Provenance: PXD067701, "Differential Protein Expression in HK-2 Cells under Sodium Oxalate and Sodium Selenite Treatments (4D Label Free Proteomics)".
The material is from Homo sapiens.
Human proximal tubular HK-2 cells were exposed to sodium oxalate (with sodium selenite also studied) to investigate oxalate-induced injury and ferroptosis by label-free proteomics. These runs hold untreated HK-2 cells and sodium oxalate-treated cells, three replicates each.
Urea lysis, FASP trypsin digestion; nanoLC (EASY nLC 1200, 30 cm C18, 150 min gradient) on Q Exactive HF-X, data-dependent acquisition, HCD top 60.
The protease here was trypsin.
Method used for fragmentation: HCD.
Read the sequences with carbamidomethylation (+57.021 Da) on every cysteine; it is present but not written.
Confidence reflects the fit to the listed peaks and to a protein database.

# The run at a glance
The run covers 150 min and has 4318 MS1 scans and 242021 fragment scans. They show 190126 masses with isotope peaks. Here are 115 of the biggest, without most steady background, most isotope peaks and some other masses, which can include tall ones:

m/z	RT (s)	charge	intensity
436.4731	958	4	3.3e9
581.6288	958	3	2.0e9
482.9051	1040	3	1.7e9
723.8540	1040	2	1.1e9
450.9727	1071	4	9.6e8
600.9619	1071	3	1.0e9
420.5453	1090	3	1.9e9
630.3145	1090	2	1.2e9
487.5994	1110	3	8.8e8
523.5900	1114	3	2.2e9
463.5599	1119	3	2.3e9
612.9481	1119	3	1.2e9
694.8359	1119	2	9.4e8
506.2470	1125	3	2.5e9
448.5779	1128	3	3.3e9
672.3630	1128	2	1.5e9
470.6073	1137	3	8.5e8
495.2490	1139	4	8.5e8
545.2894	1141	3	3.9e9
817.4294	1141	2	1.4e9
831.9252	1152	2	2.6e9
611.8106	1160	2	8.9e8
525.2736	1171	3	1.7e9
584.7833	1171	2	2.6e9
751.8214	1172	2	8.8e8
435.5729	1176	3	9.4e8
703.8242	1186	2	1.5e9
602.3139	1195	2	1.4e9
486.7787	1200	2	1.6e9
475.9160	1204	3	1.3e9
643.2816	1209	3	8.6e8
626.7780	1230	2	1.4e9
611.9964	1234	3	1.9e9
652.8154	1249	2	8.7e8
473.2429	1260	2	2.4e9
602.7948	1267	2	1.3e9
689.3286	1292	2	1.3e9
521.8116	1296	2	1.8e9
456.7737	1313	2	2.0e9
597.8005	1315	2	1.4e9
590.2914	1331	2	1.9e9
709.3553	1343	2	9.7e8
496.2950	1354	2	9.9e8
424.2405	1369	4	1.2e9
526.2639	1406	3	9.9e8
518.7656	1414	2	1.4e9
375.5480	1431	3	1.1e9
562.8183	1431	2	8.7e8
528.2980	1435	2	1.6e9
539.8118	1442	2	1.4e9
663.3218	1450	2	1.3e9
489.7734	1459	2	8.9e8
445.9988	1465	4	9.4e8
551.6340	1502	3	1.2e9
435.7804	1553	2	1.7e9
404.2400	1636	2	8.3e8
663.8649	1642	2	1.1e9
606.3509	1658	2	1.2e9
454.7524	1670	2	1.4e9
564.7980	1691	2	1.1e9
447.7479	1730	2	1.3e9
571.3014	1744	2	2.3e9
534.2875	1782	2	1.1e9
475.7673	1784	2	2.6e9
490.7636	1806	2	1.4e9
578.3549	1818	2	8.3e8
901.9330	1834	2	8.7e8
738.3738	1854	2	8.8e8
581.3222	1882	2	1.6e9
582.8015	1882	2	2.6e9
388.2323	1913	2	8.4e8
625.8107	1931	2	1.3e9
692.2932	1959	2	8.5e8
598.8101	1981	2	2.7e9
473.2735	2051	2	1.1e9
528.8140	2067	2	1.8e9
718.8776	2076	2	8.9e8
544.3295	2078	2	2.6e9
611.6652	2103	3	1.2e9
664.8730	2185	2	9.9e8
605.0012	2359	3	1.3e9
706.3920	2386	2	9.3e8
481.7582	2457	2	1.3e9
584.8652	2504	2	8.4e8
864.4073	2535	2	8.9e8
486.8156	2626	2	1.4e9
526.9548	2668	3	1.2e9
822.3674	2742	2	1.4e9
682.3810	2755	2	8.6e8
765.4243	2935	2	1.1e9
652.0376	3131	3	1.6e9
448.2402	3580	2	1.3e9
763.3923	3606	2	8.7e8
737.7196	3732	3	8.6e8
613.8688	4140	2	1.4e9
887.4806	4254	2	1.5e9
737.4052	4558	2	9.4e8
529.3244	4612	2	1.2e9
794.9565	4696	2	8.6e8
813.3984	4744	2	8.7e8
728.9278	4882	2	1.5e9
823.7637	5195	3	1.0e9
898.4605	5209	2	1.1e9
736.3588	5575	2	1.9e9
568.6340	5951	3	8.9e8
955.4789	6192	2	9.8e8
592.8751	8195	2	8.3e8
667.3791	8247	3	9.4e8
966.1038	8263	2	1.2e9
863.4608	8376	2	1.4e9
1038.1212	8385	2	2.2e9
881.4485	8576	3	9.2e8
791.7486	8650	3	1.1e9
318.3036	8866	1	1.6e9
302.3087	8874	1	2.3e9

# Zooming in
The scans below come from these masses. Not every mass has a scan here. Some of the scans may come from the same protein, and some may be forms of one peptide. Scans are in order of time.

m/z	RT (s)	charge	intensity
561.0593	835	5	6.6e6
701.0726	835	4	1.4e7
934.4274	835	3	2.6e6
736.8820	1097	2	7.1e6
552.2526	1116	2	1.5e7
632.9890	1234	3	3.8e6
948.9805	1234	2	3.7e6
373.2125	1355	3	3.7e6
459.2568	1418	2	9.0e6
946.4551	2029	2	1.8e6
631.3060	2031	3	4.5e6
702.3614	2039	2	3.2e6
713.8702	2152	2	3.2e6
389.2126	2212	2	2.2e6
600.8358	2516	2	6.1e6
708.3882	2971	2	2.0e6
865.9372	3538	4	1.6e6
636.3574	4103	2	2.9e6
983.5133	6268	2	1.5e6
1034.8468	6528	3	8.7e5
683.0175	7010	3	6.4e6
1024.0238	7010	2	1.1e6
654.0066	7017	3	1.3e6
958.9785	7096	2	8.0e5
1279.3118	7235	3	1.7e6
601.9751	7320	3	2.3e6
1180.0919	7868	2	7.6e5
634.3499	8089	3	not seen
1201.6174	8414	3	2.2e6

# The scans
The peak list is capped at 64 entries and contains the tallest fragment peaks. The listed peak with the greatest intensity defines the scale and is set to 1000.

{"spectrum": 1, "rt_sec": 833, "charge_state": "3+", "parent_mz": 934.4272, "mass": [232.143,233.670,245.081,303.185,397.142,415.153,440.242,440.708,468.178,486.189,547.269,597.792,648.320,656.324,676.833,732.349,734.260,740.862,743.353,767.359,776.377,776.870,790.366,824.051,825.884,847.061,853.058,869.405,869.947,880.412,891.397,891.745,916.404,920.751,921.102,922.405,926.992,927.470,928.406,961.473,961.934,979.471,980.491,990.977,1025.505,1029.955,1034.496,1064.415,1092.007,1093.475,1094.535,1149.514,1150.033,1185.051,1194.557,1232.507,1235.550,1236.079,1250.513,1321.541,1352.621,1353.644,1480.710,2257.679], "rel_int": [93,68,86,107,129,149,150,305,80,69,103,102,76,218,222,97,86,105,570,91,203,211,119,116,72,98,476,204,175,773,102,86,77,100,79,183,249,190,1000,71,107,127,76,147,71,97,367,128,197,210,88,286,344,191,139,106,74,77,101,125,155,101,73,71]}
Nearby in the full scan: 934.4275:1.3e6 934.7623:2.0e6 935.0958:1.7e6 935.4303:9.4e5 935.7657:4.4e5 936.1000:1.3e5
Fragment ions:
232.14: y2 +GR
303.19: y3 +A
440.24: y4 +H
656.32: y6 +SE
743.35: y7 +S
880.41: y8 +H
440.71: y8²⁺
979.47: y9 +V
547.27: y10²⁺ +N
1194.56: y11 +T
597.79: y11²⁺
648.32: y12²⁺ +T
1352.62: y13 +G
676.83: y13²⁺
1480.71: y14 +Q
740.86: y14²⁺
776.38: y15²⁺ +A
869.41: y17²⁺ +SV
990.98: y19²⁺ +KD
1034.50: y20²⁺ +S
1092.01: y21²⁺ +D
1149.51: y22²⁺ +D
1185.05: y23²⁺ +A
1235.55: y24²⁺ +T
824.05: y24³⁺
853.06: y25³⁺ +S
245.08: b2 +ED
734.26: b7
1064.42: b10 +SKD
1250.51: b12 +SV
1321.54: b13 +A
1029.96: b20²⁺
961.47: y9-H2O
732.35: y14-NH3²⁺
767.36: y15-H2O²⁺
1025.51: y20-H2O²⁺
415.15: b4-H2O
486.19: b5-H2O
1232.51: b12-H2O
928.41: p-H2O³⁺
Call: EDSTADDSKDSVAQGTTNVHSSEHAGR
Assignment confidence: 0.99

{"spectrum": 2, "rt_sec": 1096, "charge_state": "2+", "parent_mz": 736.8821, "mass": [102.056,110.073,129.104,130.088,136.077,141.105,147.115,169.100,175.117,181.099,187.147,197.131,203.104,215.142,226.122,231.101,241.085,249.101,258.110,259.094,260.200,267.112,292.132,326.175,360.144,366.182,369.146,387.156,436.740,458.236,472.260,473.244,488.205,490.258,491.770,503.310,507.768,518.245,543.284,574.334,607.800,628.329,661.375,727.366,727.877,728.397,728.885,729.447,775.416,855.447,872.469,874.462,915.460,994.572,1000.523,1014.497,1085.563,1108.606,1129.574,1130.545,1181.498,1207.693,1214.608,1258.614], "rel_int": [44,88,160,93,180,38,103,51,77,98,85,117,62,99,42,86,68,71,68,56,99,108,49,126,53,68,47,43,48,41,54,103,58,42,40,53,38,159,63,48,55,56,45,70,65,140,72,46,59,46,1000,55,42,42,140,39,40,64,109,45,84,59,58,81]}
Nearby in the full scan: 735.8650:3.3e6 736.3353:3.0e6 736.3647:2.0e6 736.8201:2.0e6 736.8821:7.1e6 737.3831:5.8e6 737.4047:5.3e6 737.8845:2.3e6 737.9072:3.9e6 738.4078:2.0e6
Fragment ions:
175.12: y1 +R
503.31: y4 +TNL
574.33: y5 +A
661.38: y6 +S
775.42: y7 +N
872.47: y8 +P
436.74: y8²⁺
1000.52: y9 +Q
1129.57: y10 +E
1258.61: y11 +E
215.14: b2 +IT
855.45: y8-NH3
491.77: y9-H2O²⁺
197.13: b2-H2O
326.18: b3-H2O
187.15: a2
727.88: p-H2O²⁺
360.14: internal TEE
369.15: internal EEQ-H2O
387.16: internal EEQ
488.21: internal TEEQ
102.06: imm(E)
Call: ITEEQPNSATNLR
Assignment confidence: 0.99

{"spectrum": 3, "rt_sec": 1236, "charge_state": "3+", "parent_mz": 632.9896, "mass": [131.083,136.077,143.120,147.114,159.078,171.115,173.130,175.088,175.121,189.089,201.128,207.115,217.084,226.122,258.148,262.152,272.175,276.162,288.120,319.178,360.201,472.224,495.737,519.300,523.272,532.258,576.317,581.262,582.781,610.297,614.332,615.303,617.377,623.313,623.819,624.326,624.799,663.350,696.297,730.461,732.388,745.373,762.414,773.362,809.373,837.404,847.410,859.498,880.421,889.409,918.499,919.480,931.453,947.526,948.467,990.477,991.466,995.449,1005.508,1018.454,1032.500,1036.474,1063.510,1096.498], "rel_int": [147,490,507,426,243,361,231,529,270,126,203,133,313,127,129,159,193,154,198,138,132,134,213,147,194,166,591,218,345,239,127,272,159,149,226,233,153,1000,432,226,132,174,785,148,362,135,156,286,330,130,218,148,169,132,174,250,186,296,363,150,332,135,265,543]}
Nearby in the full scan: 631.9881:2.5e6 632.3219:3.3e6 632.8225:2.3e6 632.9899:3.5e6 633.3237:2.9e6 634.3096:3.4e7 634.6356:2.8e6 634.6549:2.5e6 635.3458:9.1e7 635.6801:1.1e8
Fragment ions:
175.12: y1 +R
262.15: y2 +S
319.18: y3 +G
519.30: y5 +SL
576.32: y6 +G
663.35: y7 +S
762.41: y8 +V
918.50: y10 +GV
159.08: b2 +SA
1036.47: b13
773.36: b10-H2O
1018.45: b13-H2O
131.08: a2
258.15: internal GSL
Call: SAATSGAGSTTSGVVSGSLGSR
Assignment confidence: 0.90

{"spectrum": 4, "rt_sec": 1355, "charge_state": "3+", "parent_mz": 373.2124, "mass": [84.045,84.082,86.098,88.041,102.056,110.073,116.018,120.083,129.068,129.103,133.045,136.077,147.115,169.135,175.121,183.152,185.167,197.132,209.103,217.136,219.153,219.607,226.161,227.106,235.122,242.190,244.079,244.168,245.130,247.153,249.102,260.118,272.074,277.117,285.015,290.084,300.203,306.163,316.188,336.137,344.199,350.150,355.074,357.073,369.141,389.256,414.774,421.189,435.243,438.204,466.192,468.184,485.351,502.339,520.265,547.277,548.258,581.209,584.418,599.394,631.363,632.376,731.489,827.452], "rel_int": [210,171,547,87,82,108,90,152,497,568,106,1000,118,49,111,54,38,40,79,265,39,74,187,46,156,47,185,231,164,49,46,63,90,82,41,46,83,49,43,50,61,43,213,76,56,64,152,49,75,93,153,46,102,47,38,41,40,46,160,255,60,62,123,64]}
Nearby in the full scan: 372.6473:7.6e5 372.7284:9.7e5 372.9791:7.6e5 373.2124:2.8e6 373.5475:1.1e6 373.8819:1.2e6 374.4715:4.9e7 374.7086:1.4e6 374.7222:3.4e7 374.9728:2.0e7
Fragment ions:
147.12: y1 +K
244.17: y2 +P
485.35: y4 +IK
584.42: y5 +V
731.49: y6 +F
414.77: y7²⁺ +P
290.08: b2 +EC
129.10: y1-H2O
272.07: b2-H2O
102.06: a1
344.20: internal PFV
84.05: imm(E-H2O)
84.08: imm(K-NH3)
86.10: imm(L/I)
120.08: imm(F)
133.05: imm(C(cam))
Call: ECPFVIKPK
Assignment confidence: 0.99

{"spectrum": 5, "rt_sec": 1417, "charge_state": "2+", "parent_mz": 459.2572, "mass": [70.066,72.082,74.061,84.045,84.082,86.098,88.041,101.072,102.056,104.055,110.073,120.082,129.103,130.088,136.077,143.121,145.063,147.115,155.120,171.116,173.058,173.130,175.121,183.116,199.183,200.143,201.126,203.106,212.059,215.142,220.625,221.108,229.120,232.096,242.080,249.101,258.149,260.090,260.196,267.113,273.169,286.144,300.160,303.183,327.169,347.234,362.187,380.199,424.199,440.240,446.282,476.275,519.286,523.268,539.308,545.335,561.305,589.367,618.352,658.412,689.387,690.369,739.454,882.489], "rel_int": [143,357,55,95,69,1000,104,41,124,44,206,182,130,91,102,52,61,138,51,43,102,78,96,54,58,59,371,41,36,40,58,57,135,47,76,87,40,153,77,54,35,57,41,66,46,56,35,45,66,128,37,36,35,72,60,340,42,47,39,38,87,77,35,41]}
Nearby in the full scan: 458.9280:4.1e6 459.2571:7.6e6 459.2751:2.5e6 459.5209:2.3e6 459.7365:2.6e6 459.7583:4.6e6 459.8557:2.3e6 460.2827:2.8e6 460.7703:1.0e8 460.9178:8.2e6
Fragment ions:
147.12: y1 +K
260.20: y2 +L
347.23: y3 +S
545.34: y5 +PT
273.17: y5²⁺
658.41: y6 +L
173.06: b2 +DG
260.09: b3 +S
129.10: y1-H2O
130.09: y1-NH3
242.08: b3-H2O
88.04: a1
145.06: a2
232.10: a3
258.15: internal GSL
286.14: internal PTS
70.07: imm(P)
74.06: imm(T)
84.08: imm(K-NH3)
86.10: imm(L/I)
Call: DGSLPTSLK
Assignment confidence: 0.99

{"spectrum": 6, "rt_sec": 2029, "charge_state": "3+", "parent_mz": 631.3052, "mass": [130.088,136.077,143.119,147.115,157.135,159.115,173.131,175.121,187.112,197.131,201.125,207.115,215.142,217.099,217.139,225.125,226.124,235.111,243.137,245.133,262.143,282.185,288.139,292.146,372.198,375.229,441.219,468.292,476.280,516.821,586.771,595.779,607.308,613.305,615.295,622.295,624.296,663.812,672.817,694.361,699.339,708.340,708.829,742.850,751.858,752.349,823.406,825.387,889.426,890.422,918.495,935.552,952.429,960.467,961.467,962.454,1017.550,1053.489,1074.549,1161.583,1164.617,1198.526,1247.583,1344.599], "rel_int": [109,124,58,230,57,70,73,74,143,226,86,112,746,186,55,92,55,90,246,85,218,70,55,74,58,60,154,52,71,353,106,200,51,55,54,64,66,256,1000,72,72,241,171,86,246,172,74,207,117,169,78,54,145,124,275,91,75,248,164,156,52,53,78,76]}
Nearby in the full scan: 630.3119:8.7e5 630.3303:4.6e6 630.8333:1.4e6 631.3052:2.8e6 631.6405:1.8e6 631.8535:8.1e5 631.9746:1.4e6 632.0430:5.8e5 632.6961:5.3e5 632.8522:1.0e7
Fragment ions:
147.12: y1 +K
262.14: y2 +D
375.23: y3 +I
476.28: y4 +T
694.36: y6 +SM
823.41: y7 +E
952.43: y8 +E
1053.49: y9 +T
595.78: y10²⁺ +H
1247.58: y11 +G
624.30: y11²⁺
672.82: y12²⁺ +P
708.34: y13²⁺ +A
751.86: y14²⁺ +S
825.39: y15²⁺ +F
243.14: b2 +EL
130.09: y1-NH3
586.77: y10-H2O²⁺
663.81: y12-H2O²⁺
699.34: y13-H2O²⁺
742.85: y14-H2O²⁺
225.13: b2-H2O
372.20: b3-H2O
215.14: a2
207.12: internal FS-CO
217.10: internal FS-H2O
235.11: internal FS
292.15: internal PGH
Call: ELFSAPGHTEESMTIDK
Assignment confidence: 0.99

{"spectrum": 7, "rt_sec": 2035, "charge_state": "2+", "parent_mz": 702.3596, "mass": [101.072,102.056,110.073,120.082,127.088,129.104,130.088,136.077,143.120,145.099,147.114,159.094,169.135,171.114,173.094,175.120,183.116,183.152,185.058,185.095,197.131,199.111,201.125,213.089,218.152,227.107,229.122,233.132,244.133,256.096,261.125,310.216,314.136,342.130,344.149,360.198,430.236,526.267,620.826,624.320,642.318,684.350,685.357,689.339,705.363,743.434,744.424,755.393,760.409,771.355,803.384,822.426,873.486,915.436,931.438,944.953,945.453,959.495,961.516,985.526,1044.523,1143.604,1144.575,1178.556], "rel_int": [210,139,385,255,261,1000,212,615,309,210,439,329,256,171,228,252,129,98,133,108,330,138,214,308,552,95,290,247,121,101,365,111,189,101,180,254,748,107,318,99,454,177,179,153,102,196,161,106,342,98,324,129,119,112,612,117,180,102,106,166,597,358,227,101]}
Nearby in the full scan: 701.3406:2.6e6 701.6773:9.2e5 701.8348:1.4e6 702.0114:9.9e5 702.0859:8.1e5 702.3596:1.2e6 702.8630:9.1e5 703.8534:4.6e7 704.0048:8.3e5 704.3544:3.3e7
Fragment ions:
175.12: y1 +R
526.27: y4 +YTS
689.34: y5 +Y
803.38: y6 +N
931.44: y7 +Q
1044.52: y8 +I
1143.60: y9 +V
620.83: y10²⁺ +P
261.13: b2 +YP
360.20: b3 +V
233.13: a2
310.22: internal PVI
101.07: imm(Q)
136.08: imm(Y)
Call: YPVIQNYYTSR
Assignment confidence: 0.99

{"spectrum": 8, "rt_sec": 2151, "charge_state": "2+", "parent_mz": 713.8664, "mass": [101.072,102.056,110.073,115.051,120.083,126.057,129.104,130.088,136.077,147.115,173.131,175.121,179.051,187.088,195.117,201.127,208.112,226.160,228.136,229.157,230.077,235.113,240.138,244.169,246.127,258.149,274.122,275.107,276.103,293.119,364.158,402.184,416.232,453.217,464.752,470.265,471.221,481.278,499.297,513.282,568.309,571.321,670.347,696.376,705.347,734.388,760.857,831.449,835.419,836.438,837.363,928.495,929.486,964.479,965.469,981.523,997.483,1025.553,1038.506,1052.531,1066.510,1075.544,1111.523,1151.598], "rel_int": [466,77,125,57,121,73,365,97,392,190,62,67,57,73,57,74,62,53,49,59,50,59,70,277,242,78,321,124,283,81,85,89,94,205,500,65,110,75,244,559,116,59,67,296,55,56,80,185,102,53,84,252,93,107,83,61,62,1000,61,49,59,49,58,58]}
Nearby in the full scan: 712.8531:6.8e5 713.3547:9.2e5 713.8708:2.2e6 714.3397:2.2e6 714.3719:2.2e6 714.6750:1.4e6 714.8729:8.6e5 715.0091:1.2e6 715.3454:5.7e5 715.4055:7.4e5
Fragment ions:
175.12: y1 +R
470.27: y4 +PTP
571.32: y5 +T
734.39: y6 +Y
831.45: y7 +P
416.23: y7²⁺
928.50: y8 +P
464.75: y8²⁺
1025.55: y9 +P
513.28: y9²⁺
670.35: y11²⁺ +WQ
274.12: b2 +SW
402.18: b3 +Q
568.31: y10-H2O²⁺
246.13: a2
705.35: p-NH3²⁺
195.12: internal PP
101.07: imm(Q)
136.08: imm(Y)
Call: SWQPPPYTPTPR
Assignment confidence: 0.99

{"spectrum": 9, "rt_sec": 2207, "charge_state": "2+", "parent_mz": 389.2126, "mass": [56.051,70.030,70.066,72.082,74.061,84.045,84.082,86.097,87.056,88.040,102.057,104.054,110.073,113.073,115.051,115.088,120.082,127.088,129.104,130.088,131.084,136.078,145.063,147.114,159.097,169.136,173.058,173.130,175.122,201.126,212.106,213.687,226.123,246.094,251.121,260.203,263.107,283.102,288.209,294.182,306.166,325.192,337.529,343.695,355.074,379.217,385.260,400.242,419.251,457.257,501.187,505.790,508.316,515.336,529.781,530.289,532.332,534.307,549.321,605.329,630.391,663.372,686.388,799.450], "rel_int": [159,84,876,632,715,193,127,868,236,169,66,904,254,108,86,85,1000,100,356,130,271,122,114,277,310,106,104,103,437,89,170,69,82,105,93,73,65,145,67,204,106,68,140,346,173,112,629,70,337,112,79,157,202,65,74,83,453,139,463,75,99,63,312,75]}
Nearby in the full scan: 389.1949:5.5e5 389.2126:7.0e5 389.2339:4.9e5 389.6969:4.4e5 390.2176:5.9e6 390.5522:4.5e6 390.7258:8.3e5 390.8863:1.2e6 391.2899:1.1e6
Fragment ions:
175.12: y1 +R
288.21: y2 +L
385.26: y3 +P
532.33: y4 +F
663.37: y5 +M
115.05: b2 +GG
246.09: b3 +M
87.06: a2
70.07: imm(P)
86.10: imm(L/I)
104.05: imm(M)
120.08: imm(F)
Call: GGMFPLR
Assignment confidence: 0.95

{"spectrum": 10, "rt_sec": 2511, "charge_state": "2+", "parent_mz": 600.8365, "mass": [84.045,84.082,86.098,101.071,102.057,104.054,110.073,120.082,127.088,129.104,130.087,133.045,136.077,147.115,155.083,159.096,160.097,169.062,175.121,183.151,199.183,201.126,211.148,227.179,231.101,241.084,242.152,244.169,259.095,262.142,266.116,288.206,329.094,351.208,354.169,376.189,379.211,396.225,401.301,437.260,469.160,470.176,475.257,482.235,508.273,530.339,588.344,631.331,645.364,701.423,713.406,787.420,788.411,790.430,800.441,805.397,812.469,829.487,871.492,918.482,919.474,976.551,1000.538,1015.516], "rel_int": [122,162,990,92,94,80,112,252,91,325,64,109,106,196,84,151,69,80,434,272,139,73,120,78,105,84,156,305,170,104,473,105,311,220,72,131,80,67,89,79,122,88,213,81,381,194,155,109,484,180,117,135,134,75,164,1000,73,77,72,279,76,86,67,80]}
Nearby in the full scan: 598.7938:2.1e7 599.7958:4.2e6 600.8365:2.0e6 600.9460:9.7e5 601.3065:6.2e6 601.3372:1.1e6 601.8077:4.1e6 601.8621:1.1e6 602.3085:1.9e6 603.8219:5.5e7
Fragment ions:
147.12: y1 +K
262.14: y2 +D
376.19: y3 +N
475.26: y4 +V
588.34: y5 +I
701.42: y6 +L
829.49: y7 +Q
259.10: b2 +EE
129.10: y1-H2O
130.09: y1-NH3
812.47: y7-NH3
241.08: b2-H2O
354.17: b3-H2O
482.24: b4-H2O
102.06: a1
231.10: a2
84.05: imm(E-H2O)
84.08: imm(K-NH3)
86.10: imm(L/I)
101.07: imm(Q)
Call: EELQLIVNDK
Assignment confidence: 0.99

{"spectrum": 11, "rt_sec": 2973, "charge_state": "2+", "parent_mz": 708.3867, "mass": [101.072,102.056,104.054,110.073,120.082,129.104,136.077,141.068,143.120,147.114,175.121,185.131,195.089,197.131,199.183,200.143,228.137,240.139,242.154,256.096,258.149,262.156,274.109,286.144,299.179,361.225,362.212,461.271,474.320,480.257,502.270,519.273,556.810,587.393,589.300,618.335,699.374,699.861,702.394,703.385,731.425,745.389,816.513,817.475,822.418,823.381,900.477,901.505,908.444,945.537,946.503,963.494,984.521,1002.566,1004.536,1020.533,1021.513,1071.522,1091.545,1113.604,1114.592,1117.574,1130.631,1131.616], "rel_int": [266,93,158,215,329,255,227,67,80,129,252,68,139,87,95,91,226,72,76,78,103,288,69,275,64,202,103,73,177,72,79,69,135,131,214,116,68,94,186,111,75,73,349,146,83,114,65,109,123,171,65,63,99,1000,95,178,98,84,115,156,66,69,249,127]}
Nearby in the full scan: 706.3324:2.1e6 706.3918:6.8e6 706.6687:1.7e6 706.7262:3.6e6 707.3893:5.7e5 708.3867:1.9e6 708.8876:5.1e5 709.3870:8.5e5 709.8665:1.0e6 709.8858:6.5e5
Fragment ions:
175.12: y1 +R
262.16: y2 +S
361.23: y3 +V
587.39: y5 +LL
816.51: y7 +TQ
945.54: y8 +E
1002.57: y9 +G
1130.63: y10 +Q
286.14: b3 +DGL
1113.60: y10-NH3
556.81: y10-H2O²⁺
258.15: a3
699.37: p-H2O²⁺
101.07: imm(Q)
102.06: imm(E)
Call: DGLQGETQLLVSR
Assignment confidence: 0.99

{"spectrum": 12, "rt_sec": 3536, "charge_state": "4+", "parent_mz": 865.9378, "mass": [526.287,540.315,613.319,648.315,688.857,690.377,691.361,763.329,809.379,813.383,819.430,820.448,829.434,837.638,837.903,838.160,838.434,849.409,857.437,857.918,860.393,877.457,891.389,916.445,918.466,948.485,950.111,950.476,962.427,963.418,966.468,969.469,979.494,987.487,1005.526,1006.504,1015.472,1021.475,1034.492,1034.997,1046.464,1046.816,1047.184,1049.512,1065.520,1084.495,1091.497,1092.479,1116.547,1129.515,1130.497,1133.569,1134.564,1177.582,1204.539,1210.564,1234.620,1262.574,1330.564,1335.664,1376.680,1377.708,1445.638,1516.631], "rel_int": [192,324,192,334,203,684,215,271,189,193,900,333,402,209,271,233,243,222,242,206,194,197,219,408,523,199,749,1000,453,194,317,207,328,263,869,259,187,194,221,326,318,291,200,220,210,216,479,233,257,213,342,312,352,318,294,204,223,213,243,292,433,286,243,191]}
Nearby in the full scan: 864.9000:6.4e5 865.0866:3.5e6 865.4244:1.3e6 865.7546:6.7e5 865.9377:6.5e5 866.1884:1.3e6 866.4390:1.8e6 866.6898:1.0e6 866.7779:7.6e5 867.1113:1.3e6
Fragment ions:
763.33: y7
891.39: y8 +Q
962.43: y9 +A
1204.54: y11 +LE
916.45: y16²⁺
1034.49: y18²⁺ +HV
813.38: y21³⁺ +QEI
950.11: y25³⁺
1116.55: y30³⁺
526.29: b5
613.32: b6 +S
857.44: b23³⁺
1210.56: y21-H2O²⁺
1133.57: b11-H2O
1262.57: b12-H2O
1376.68: b13-NH3
1035.00: y18²⁺ M+1
1134.56: b11-H2O M+1
Call: LPISDSPPDTQEIHVIEQEKLEAQDSGEEAR
Assignment confidence: 0.90

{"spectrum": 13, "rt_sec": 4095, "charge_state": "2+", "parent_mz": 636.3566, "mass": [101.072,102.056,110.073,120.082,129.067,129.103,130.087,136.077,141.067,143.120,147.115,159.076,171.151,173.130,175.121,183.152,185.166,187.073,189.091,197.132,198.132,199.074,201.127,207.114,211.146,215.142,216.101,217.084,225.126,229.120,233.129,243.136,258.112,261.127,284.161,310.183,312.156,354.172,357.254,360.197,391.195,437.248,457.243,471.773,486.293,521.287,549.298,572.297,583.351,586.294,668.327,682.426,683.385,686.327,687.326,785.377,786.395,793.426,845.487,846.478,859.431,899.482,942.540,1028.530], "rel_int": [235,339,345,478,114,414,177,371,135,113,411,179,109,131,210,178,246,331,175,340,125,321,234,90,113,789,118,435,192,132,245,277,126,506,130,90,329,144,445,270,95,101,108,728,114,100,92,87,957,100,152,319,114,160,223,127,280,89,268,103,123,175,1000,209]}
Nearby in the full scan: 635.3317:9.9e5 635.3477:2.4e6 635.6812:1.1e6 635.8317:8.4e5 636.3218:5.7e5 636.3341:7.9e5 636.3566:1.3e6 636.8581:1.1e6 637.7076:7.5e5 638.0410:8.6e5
Fragment ions:
147.12: y1 +K
357.25: y3 +PI
486.29: y4 +E
583.35: y5 +P
682.43: y6 +V
845.49: y7 +Y
942.54: y8 +P
471.77: y8²⁺
217.08: b2 +DT
129.10: y1-H2O
130.09: y1-NH3
199.07: b2-H2O
312.16: b3-H2O
189.09: a2
360.20: internal PYV
586.29: internal PYVPE
102.06: imm(E)
136.08: imm(Y)
Call: DTLPYVPEPIK
Assignment confidence: 0.99

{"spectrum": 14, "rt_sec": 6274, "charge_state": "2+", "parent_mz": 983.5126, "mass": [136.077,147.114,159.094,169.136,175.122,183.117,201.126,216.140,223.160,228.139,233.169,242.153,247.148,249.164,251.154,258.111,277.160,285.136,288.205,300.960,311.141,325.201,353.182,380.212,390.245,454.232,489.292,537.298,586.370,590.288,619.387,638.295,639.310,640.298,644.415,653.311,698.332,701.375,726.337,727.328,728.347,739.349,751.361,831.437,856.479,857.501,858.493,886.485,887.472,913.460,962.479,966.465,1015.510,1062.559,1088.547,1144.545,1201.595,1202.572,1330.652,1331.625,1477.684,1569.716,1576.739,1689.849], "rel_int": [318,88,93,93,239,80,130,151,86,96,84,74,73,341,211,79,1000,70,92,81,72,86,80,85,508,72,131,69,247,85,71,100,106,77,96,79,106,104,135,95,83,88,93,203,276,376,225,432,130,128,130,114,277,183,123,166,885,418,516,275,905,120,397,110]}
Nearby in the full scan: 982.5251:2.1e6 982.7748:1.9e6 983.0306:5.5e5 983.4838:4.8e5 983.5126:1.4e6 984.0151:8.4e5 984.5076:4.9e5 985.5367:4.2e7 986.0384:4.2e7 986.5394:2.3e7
Fragment ions:
175.12: y1 +R
288.21: y2 +L
586.37: y6
886.49: y9 +GQD
1015.51: y10 +E
1144.55: y11 +E
1201.60: y12 +G
1477.68: y14 +FE
739.35: y14²⁺
1576.74: y15 +V
1689.85: y16 +I
277.16: b2 +LY
390.25: b3 +I
249.16: a2
136.08: imm(Y)
Call: LYIVFEGEEGQDAGGLLR
Assignment confidence: 0.99

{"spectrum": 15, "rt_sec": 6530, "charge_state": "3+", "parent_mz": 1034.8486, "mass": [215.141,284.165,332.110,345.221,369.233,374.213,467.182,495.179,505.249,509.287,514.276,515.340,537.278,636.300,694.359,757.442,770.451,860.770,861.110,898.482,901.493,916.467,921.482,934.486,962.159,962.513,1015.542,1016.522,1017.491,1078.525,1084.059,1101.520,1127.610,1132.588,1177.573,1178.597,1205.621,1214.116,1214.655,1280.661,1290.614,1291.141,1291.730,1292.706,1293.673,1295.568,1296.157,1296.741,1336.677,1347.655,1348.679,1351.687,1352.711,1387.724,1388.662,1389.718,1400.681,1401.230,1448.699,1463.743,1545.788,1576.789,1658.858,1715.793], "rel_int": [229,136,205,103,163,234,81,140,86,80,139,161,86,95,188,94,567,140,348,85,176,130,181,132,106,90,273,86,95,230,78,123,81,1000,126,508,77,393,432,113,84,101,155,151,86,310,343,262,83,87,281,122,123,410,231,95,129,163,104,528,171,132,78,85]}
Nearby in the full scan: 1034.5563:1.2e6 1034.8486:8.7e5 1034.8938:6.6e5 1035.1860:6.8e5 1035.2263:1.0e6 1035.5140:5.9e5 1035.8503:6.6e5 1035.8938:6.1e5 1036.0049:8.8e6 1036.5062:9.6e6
Fragment ions:
345.22: y3 +PTK
505.25: y4 +C
636.30: y5 +M
1078.53: y9
1177.57: y10 +V
1387.72: y12 +PL
694.36: y12²⁺
934.49: y16²⁺
1336.68: y23²⁺
1715.79: b15
1290.61: b23-H2O²⁺
1291.14: b23-NH3²⁺
215.14: a2
Call: EITSDTMEQSIHETIPLVSQNIMCPTK
Assignment confidence: 0.60

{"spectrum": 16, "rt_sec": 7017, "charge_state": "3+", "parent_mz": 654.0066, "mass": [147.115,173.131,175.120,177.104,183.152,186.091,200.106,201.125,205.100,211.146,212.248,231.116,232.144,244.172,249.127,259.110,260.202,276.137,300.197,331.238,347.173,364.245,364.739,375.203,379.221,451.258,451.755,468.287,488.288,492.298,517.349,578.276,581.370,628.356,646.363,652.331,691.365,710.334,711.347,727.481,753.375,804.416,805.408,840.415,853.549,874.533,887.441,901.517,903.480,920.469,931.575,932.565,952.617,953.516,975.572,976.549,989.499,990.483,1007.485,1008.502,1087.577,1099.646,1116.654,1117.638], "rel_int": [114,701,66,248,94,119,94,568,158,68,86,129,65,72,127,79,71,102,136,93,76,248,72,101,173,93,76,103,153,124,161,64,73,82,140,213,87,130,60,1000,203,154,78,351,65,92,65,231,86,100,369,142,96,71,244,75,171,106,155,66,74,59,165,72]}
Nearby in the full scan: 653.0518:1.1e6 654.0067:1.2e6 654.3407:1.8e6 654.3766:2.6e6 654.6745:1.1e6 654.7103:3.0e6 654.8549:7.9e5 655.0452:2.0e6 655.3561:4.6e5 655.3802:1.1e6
Fragment ions:
175.12: y1 +R
232.14: y2 +G
492.30: y4 +LF
652.33: y5 +C
753.38: y6 +T
840.42: y7 +S
953.52: y8 +L
710.33: b7
920.47: b9 +PL
1007.49: b10 +S
989.50: b10-H2O
Call: GVDGPHFPLSLSTCLFGR
Assignment confidence: 0.99

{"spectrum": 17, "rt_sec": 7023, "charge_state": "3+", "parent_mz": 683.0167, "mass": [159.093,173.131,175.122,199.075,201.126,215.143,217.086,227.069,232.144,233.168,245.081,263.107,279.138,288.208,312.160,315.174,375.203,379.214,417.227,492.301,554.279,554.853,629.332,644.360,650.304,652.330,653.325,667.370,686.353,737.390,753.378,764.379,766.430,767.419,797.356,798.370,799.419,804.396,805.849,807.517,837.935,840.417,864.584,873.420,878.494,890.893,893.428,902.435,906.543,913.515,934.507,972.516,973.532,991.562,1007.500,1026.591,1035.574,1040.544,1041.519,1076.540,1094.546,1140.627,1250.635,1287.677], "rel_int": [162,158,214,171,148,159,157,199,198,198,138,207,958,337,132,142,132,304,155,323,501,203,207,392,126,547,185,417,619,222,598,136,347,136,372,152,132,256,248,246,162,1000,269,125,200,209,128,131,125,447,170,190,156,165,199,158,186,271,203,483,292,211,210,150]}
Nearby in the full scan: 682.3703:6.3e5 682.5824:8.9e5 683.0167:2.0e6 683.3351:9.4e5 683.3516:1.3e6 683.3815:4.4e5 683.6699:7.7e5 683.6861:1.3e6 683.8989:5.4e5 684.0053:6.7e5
Relative to scan 16, this peptide measures about 87.03 Da heavier. Shared peaks include scan 16's y1, y2, y4, y5, y6 and y7. Moved by the same mass: scan 16's b7 to 797.36 (b8 here), b9 to 1007.50 (b10 here), y8 to 1040.54 (y9 here).
Fragment ions:
175.12: y1 +R
232.14: y2 +G
379.21: y3 +F
492.30: y4 +L
652.33: y5 +C
753.38: y6 +T
840.42: y7 +S
1040.54: y9 +SL
1250.64: y11 +PL
902.44: y16²⁺
650.30: b7
797.36: b8 +F
1007.50: b10 +PL
1094.55: b11 +S
893.43: y16-H2O²⁺
1076.54: b11-H2O
Call: SGVDGPHFPLSLSTCLFGR
Assignment confidence: 0.99
Probably mixed in: EDENSWFNLFVIHQNR (3+, m/z 683.33): b2 245.08, y3 417.23, y5 667.37, y7 913.52, y8 1026.59

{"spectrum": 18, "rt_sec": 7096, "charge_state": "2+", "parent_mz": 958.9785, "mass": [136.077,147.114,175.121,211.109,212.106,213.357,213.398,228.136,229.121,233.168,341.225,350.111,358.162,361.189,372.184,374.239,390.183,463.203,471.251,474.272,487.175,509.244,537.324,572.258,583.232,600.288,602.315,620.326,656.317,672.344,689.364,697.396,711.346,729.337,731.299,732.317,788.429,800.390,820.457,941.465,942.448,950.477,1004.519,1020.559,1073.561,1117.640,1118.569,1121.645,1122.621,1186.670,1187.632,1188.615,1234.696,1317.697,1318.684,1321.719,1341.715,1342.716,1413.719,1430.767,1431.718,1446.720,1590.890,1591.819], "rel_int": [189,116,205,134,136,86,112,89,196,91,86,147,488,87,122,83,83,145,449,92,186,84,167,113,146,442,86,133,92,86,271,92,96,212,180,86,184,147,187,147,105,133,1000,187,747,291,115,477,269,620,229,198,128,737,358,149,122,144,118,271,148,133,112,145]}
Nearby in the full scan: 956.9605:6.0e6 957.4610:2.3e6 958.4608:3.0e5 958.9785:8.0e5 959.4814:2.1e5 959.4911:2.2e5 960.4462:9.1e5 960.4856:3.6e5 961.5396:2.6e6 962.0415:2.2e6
Fragment ions:
175.12: y1 +R
361.19: y3 +GE
474.27: y4 +L
602.32: y5 +Q
689.36: y6 +S
788.43: y7 +V
1073.56: y10 +DGL
1186.67: y11 +I
1317.70: y12 +M
1430.77: y13 +L
212.11: b2 +NP
487.18: b4 +DC
731.30: b6 +LM
672.34: y6-NH3
471.25: y9-NH3²⁺
1413.72: y13-NH3
583.23: b5-NH3
950.48: p-NH3²⁺
Call: NPDCLMIDGLVSQLGER
Assignment confidence: 0.99

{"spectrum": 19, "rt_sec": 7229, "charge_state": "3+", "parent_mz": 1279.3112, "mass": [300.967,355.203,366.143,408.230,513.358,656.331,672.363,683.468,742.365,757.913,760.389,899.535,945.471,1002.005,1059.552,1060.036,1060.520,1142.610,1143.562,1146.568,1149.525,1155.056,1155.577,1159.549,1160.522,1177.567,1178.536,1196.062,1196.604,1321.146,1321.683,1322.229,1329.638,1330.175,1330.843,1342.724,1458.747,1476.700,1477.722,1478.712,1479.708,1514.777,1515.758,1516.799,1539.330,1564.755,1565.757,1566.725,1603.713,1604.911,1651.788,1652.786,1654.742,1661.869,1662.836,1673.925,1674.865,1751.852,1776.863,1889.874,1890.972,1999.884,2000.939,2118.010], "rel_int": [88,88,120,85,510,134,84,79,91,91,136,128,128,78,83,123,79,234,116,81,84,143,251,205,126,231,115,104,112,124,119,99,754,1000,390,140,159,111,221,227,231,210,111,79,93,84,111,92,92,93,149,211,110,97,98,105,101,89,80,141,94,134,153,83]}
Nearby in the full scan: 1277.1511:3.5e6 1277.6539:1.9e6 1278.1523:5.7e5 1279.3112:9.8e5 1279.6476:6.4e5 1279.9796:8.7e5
Fragment ions:
513.36: y4
683.47: y6 +GI
899.54: y8 +SE
1142.61: y10 +NE
1342.72: y12 +SI
1514.78: y14 +GD
757.91: y14²⁺
1661.87: y15 +F
1776.86: y16 +N(deam)
1890.97: y17 +N
1060.04: y19²⁺ +DI
1196.60: y22²⁺ +SSV
1330.18: y25²⁺ +PGL
1458.75: y28²⁺ +SGL
1177.57: b12
1321.15: y25-H2O²⁺
1321.68: y25-NH3²⁺
355.20: b4-H2O
742.37: b8-H2O
1159.55: b12-H2O
1160.52: b12-NH3
Call: LGTTAGQMCSGLPGLSSVDINN(deam)FGDSINESEGIPLKR
Assignment confidence: 0.50
Alternatives: LGTTAGQMCSGLPGLSSVDIN(deam)NFGDSINESEGIPLKR, 0.20
Positional isomers that this scan does not fully resolve.

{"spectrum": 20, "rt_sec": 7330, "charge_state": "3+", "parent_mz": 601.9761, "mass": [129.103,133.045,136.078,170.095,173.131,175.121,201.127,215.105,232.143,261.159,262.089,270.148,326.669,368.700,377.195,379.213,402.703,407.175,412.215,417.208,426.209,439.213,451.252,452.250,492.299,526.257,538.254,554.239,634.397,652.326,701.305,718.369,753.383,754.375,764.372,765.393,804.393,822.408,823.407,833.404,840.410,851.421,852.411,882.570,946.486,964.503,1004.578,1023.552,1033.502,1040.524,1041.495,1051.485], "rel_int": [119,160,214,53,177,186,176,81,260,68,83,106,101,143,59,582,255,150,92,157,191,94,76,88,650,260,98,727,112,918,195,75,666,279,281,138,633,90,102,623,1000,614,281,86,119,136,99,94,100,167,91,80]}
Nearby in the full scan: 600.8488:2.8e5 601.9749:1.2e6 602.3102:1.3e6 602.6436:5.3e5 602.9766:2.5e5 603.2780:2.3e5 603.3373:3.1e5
Compared with scan 16, the neutral mass is about 156.09 Da lighter. Recurring here: scan 16's y1, y2, y4, y5, y6 and y7. Shifted by that mass: scan 16's b7 to 554.24 (b5 here), b9 to 764.37 (b7 here).
Fragment ions:
175.12: y1 +R
232.14: y2 +G
379.21: y3 +F
492.30: y4 +L
652.33: y5 +C
326.67: y5²⁺
753.38: y6 +T
377.20: y6²⁺
840.41: y7 +S
1040.52: y9 +SL
407.18: b4
554.24: b5 +F
764.37: b7 +PL
851.42: b8 +S
426.21: b8²⁺
964.50: b9 +L
526.26: b10²⁺ +S
822.41: y7-H2O
833.40: b8-H2O
417.21: b8-H2O²⁺
946.49: b9-H2O
1033.50: b10-H2O
173.13: internal LS-CO
201.13: internal LS
262.09: internal TC
439.21: internal GPHF
133.05: imm(C(cam))
Call: DGPHFPLSLSTCLFGR
Assignment confidence: 0.99

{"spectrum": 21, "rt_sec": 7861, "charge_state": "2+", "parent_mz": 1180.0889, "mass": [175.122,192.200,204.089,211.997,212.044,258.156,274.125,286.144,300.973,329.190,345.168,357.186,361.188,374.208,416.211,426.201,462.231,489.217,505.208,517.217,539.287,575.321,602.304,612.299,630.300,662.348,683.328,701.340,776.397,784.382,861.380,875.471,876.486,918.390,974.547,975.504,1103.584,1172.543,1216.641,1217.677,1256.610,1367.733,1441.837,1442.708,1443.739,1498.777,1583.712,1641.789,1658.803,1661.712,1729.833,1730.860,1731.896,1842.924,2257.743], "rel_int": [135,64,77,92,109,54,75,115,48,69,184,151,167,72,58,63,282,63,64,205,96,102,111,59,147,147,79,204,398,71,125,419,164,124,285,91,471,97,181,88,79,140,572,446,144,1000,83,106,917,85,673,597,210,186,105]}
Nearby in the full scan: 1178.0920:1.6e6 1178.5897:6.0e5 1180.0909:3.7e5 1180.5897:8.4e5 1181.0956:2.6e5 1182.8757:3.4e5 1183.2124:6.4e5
Fragment ions:
175.12: y1 +R
361.19: y3 +GE
462.23: y4 +T
575.32: y5 +I
662.35: y6 +S
776.40: y7 +N
875.47: y8 +V
974.55: y9 +V
1103.58: y10 +E
1216.64: y11 +L
1498.78: y14 +GPQ
1658.80: y15 +C
1729.83: y16 +A
1842.92: y17 +L
286.14: b3 +N(deam)GL
357.19: b4 +A
517.22: b5 +C
630.30: b6 +L
701.34: b7 +A
861.38: b8 +C
918.39: b9 +G
1256.61: b12 +PQL
1641.79: y15-NH3
612.30: b6-H2O
683.33: b7-H2O
489.22: a5
602.30: a6
274.13: internal CL
Call: N(deam)GLACLACGPQLEVVNSITGER
Assignment confidence: 0.99

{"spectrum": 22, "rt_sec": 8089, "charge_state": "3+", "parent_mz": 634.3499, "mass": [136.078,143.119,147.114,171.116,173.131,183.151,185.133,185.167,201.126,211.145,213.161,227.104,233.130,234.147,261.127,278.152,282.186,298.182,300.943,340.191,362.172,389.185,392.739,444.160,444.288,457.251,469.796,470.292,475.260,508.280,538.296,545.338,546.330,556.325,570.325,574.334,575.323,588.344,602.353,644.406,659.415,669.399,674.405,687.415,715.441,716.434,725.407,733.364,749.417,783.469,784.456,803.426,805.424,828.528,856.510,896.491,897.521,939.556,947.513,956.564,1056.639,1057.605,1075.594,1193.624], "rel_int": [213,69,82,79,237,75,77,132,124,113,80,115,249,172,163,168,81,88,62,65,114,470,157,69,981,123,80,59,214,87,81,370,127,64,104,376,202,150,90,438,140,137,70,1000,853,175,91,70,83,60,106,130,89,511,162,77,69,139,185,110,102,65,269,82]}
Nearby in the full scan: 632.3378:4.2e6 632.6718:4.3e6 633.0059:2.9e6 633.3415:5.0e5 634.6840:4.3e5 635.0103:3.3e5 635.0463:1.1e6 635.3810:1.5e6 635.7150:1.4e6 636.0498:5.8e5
Fragment ions:
147.11: y1 +K
234.15: y2 +S
444.29: y4 +PI
545.34: y5 +T
602.35: y6 +G
749.42: y7 +F
896.49: y8 +F
1193.62: y11 +PEA
201.13: b2 +SL
298.18: b3 +P
475.26: y9-H2O²⁺
173.13: a2
282.19: internal LPA
340.19: internal PEL
508.28: internal PAPEL
Call: SLPAPELPEAFFGTPISK
Assignment confidence: 0.99

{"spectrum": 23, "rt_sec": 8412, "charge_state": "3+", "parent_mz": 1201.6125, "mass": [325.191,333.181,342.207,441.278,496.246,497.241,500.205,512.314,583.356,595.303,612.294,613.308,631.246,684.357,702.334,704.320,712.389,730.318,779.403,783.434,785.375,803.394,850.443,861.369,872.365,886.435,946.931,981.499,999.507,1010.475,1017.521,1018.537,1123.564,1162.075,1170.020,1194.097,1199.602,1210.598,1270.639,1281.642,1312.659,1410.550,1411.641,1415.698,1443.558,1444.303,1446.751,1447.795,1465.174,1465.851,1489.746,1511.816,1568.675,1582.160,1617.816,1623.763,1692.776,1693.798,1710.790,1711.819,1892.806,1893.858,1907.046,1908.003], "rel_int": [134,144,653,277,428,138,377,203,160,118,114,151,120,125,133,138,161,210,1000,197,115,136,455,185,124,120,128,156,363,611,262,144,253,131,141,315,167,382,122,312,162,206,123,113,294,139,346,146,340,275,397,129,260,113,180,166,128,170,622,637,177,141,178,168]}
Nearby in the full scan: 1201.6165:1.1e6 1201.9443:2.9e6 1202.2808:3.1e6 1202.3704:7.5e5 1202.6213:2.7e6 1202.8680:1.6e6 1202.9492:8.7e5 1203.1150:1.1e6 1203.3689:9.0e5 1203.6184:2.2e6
Fragment ions:
333.18: y3 +EGK
496.25: y4 +Y
779.40: y7 +PSV
850.44: y8 +A
1010.48: y9 +C
1123.56: y10 +L
1210.60: y11 +S
1281.64: y12 +A
342.21: b3 +DLL
441.28: b4 +V
512.31: b5 +A
583.36: b6 +A
712.39: b7 +E
783.43: b8 +A
325.19: internal PVQ
Call: DLLVAAEAFSELNHLSPVQGTEASLCAPSVYEGK
Assignment confidence: 0.90

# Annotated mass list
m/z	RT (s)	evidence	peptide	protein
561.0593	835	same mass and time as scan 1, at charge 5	EDSTADDSKDSVAQGTTNVHSSEHAGR	MKI67
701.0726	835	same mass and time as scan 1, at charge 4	EDSTADDSKDSVAQGTTNVHSSEHAGR	MKI67
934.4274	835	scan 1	EDSTADDSKDSVAQGTTNVHSSEHAGR	MKI67
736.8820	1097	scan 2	ITEEQPNSATNLR	AHCTF1
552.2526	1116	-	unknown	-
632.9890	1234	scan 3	SAATSGAGSTTSGVVSGSLGSR	HUWE1
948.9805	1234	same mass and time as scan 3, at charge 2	SAATSGAGSTTSGVVSGSLGSR	HUWE1
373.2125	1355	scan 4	ECPFVIKPK	HUWE1
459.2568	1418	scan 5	DGSLPTSLK	HUWE1
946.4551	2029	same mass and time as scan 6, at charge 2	ELFSAPGHTEESMTIDK	MKI67
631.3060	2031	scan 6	ELFSAPGHTEESMTIDK	MKI67
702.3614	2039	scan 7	YPVIQNYYTSR	AHCTF1
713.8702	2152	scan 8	SWQPPPYTPTPR	HUWE1
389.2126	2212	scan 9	GGMFPLR	AHCTF1
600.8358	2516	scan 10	EELQLIVNDK	PSMC5
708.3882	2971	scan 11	DGLQGETQLLVSR	MKI67
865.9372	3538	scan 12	LPISDSPPDTQEIHVIEQEKLEAQDSGEEAR	AHCTF1
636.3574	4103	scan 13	DTLPYVPEPIK	AHCTF1
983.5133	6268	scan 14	LYIVFEGEEGQDAGGLLR	HUWE1
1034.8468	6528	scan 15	EITSDTMEQSIHETIPLVSQNIMCPTK (uncertain)	AHCTF1, if the peptide is right
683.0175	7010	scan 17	SGVDGPHFPLSLSTCLFGR	MKI67
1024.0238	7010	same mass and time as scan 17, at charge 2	SGVDGPHFPLSLSTCLFGR	MKI67
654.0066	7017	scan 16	GVDGPHFPLSLSTCLFGR	MKI67
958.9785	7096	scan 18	NPDCLMIDGLVSQLGER	AHCTF1
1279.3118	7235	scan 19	LGTTAGQMCSGLPGLSSVDINN(deam)FGDSINESEGIPLKR (only a guess)	MKI67, if the peptide is right
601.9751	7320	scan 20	DGPHFPLSLSTCLFGR	MKI67
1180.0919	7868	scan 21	N(deam)GLACLACGPQLEVVNSITGER	AHCTF1
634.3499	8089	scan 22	SLPAPELPEAFFGTPISK	AHCTF1
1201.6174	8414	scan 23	DLLVAAEAFSELNHLSPVQGTEASLCAPSVYEGK	AHCTF1

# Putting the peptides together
- Scans 1, 6, 11, 16, 17 and 20: 6 peptides of Proliferation marker protein Ki-67 (MKI67, P46013). These scans cover residues 13-31, 164-190, 278-290 and 2564-2580 of its 3256 residues. Scan 19 may belong here too.
- Scans 2, 7, 9, 12, 13, 18, 21, 22 and 23: 9 peptides of Protein ELYS (AHCTF1, Q8WYP5). These scans cover residues 43-64, 337-343, 569-581, 696-706, 719-735, 1092-1109, 1387-1420, 1508-1538 and 1655-1665 of its 2266 residues. Scan 15 may belong here too.
- Scans 3, 4, 5, 8 and 14: 5 peptides of E3 ubiquitin-protein ligase HUWE1 (HUWE1, Q7Z6Z7). These scans cover residues 470-478, 533-541, 1114-1125, 1844-1865 and 4046-4063 of its 4374 residues.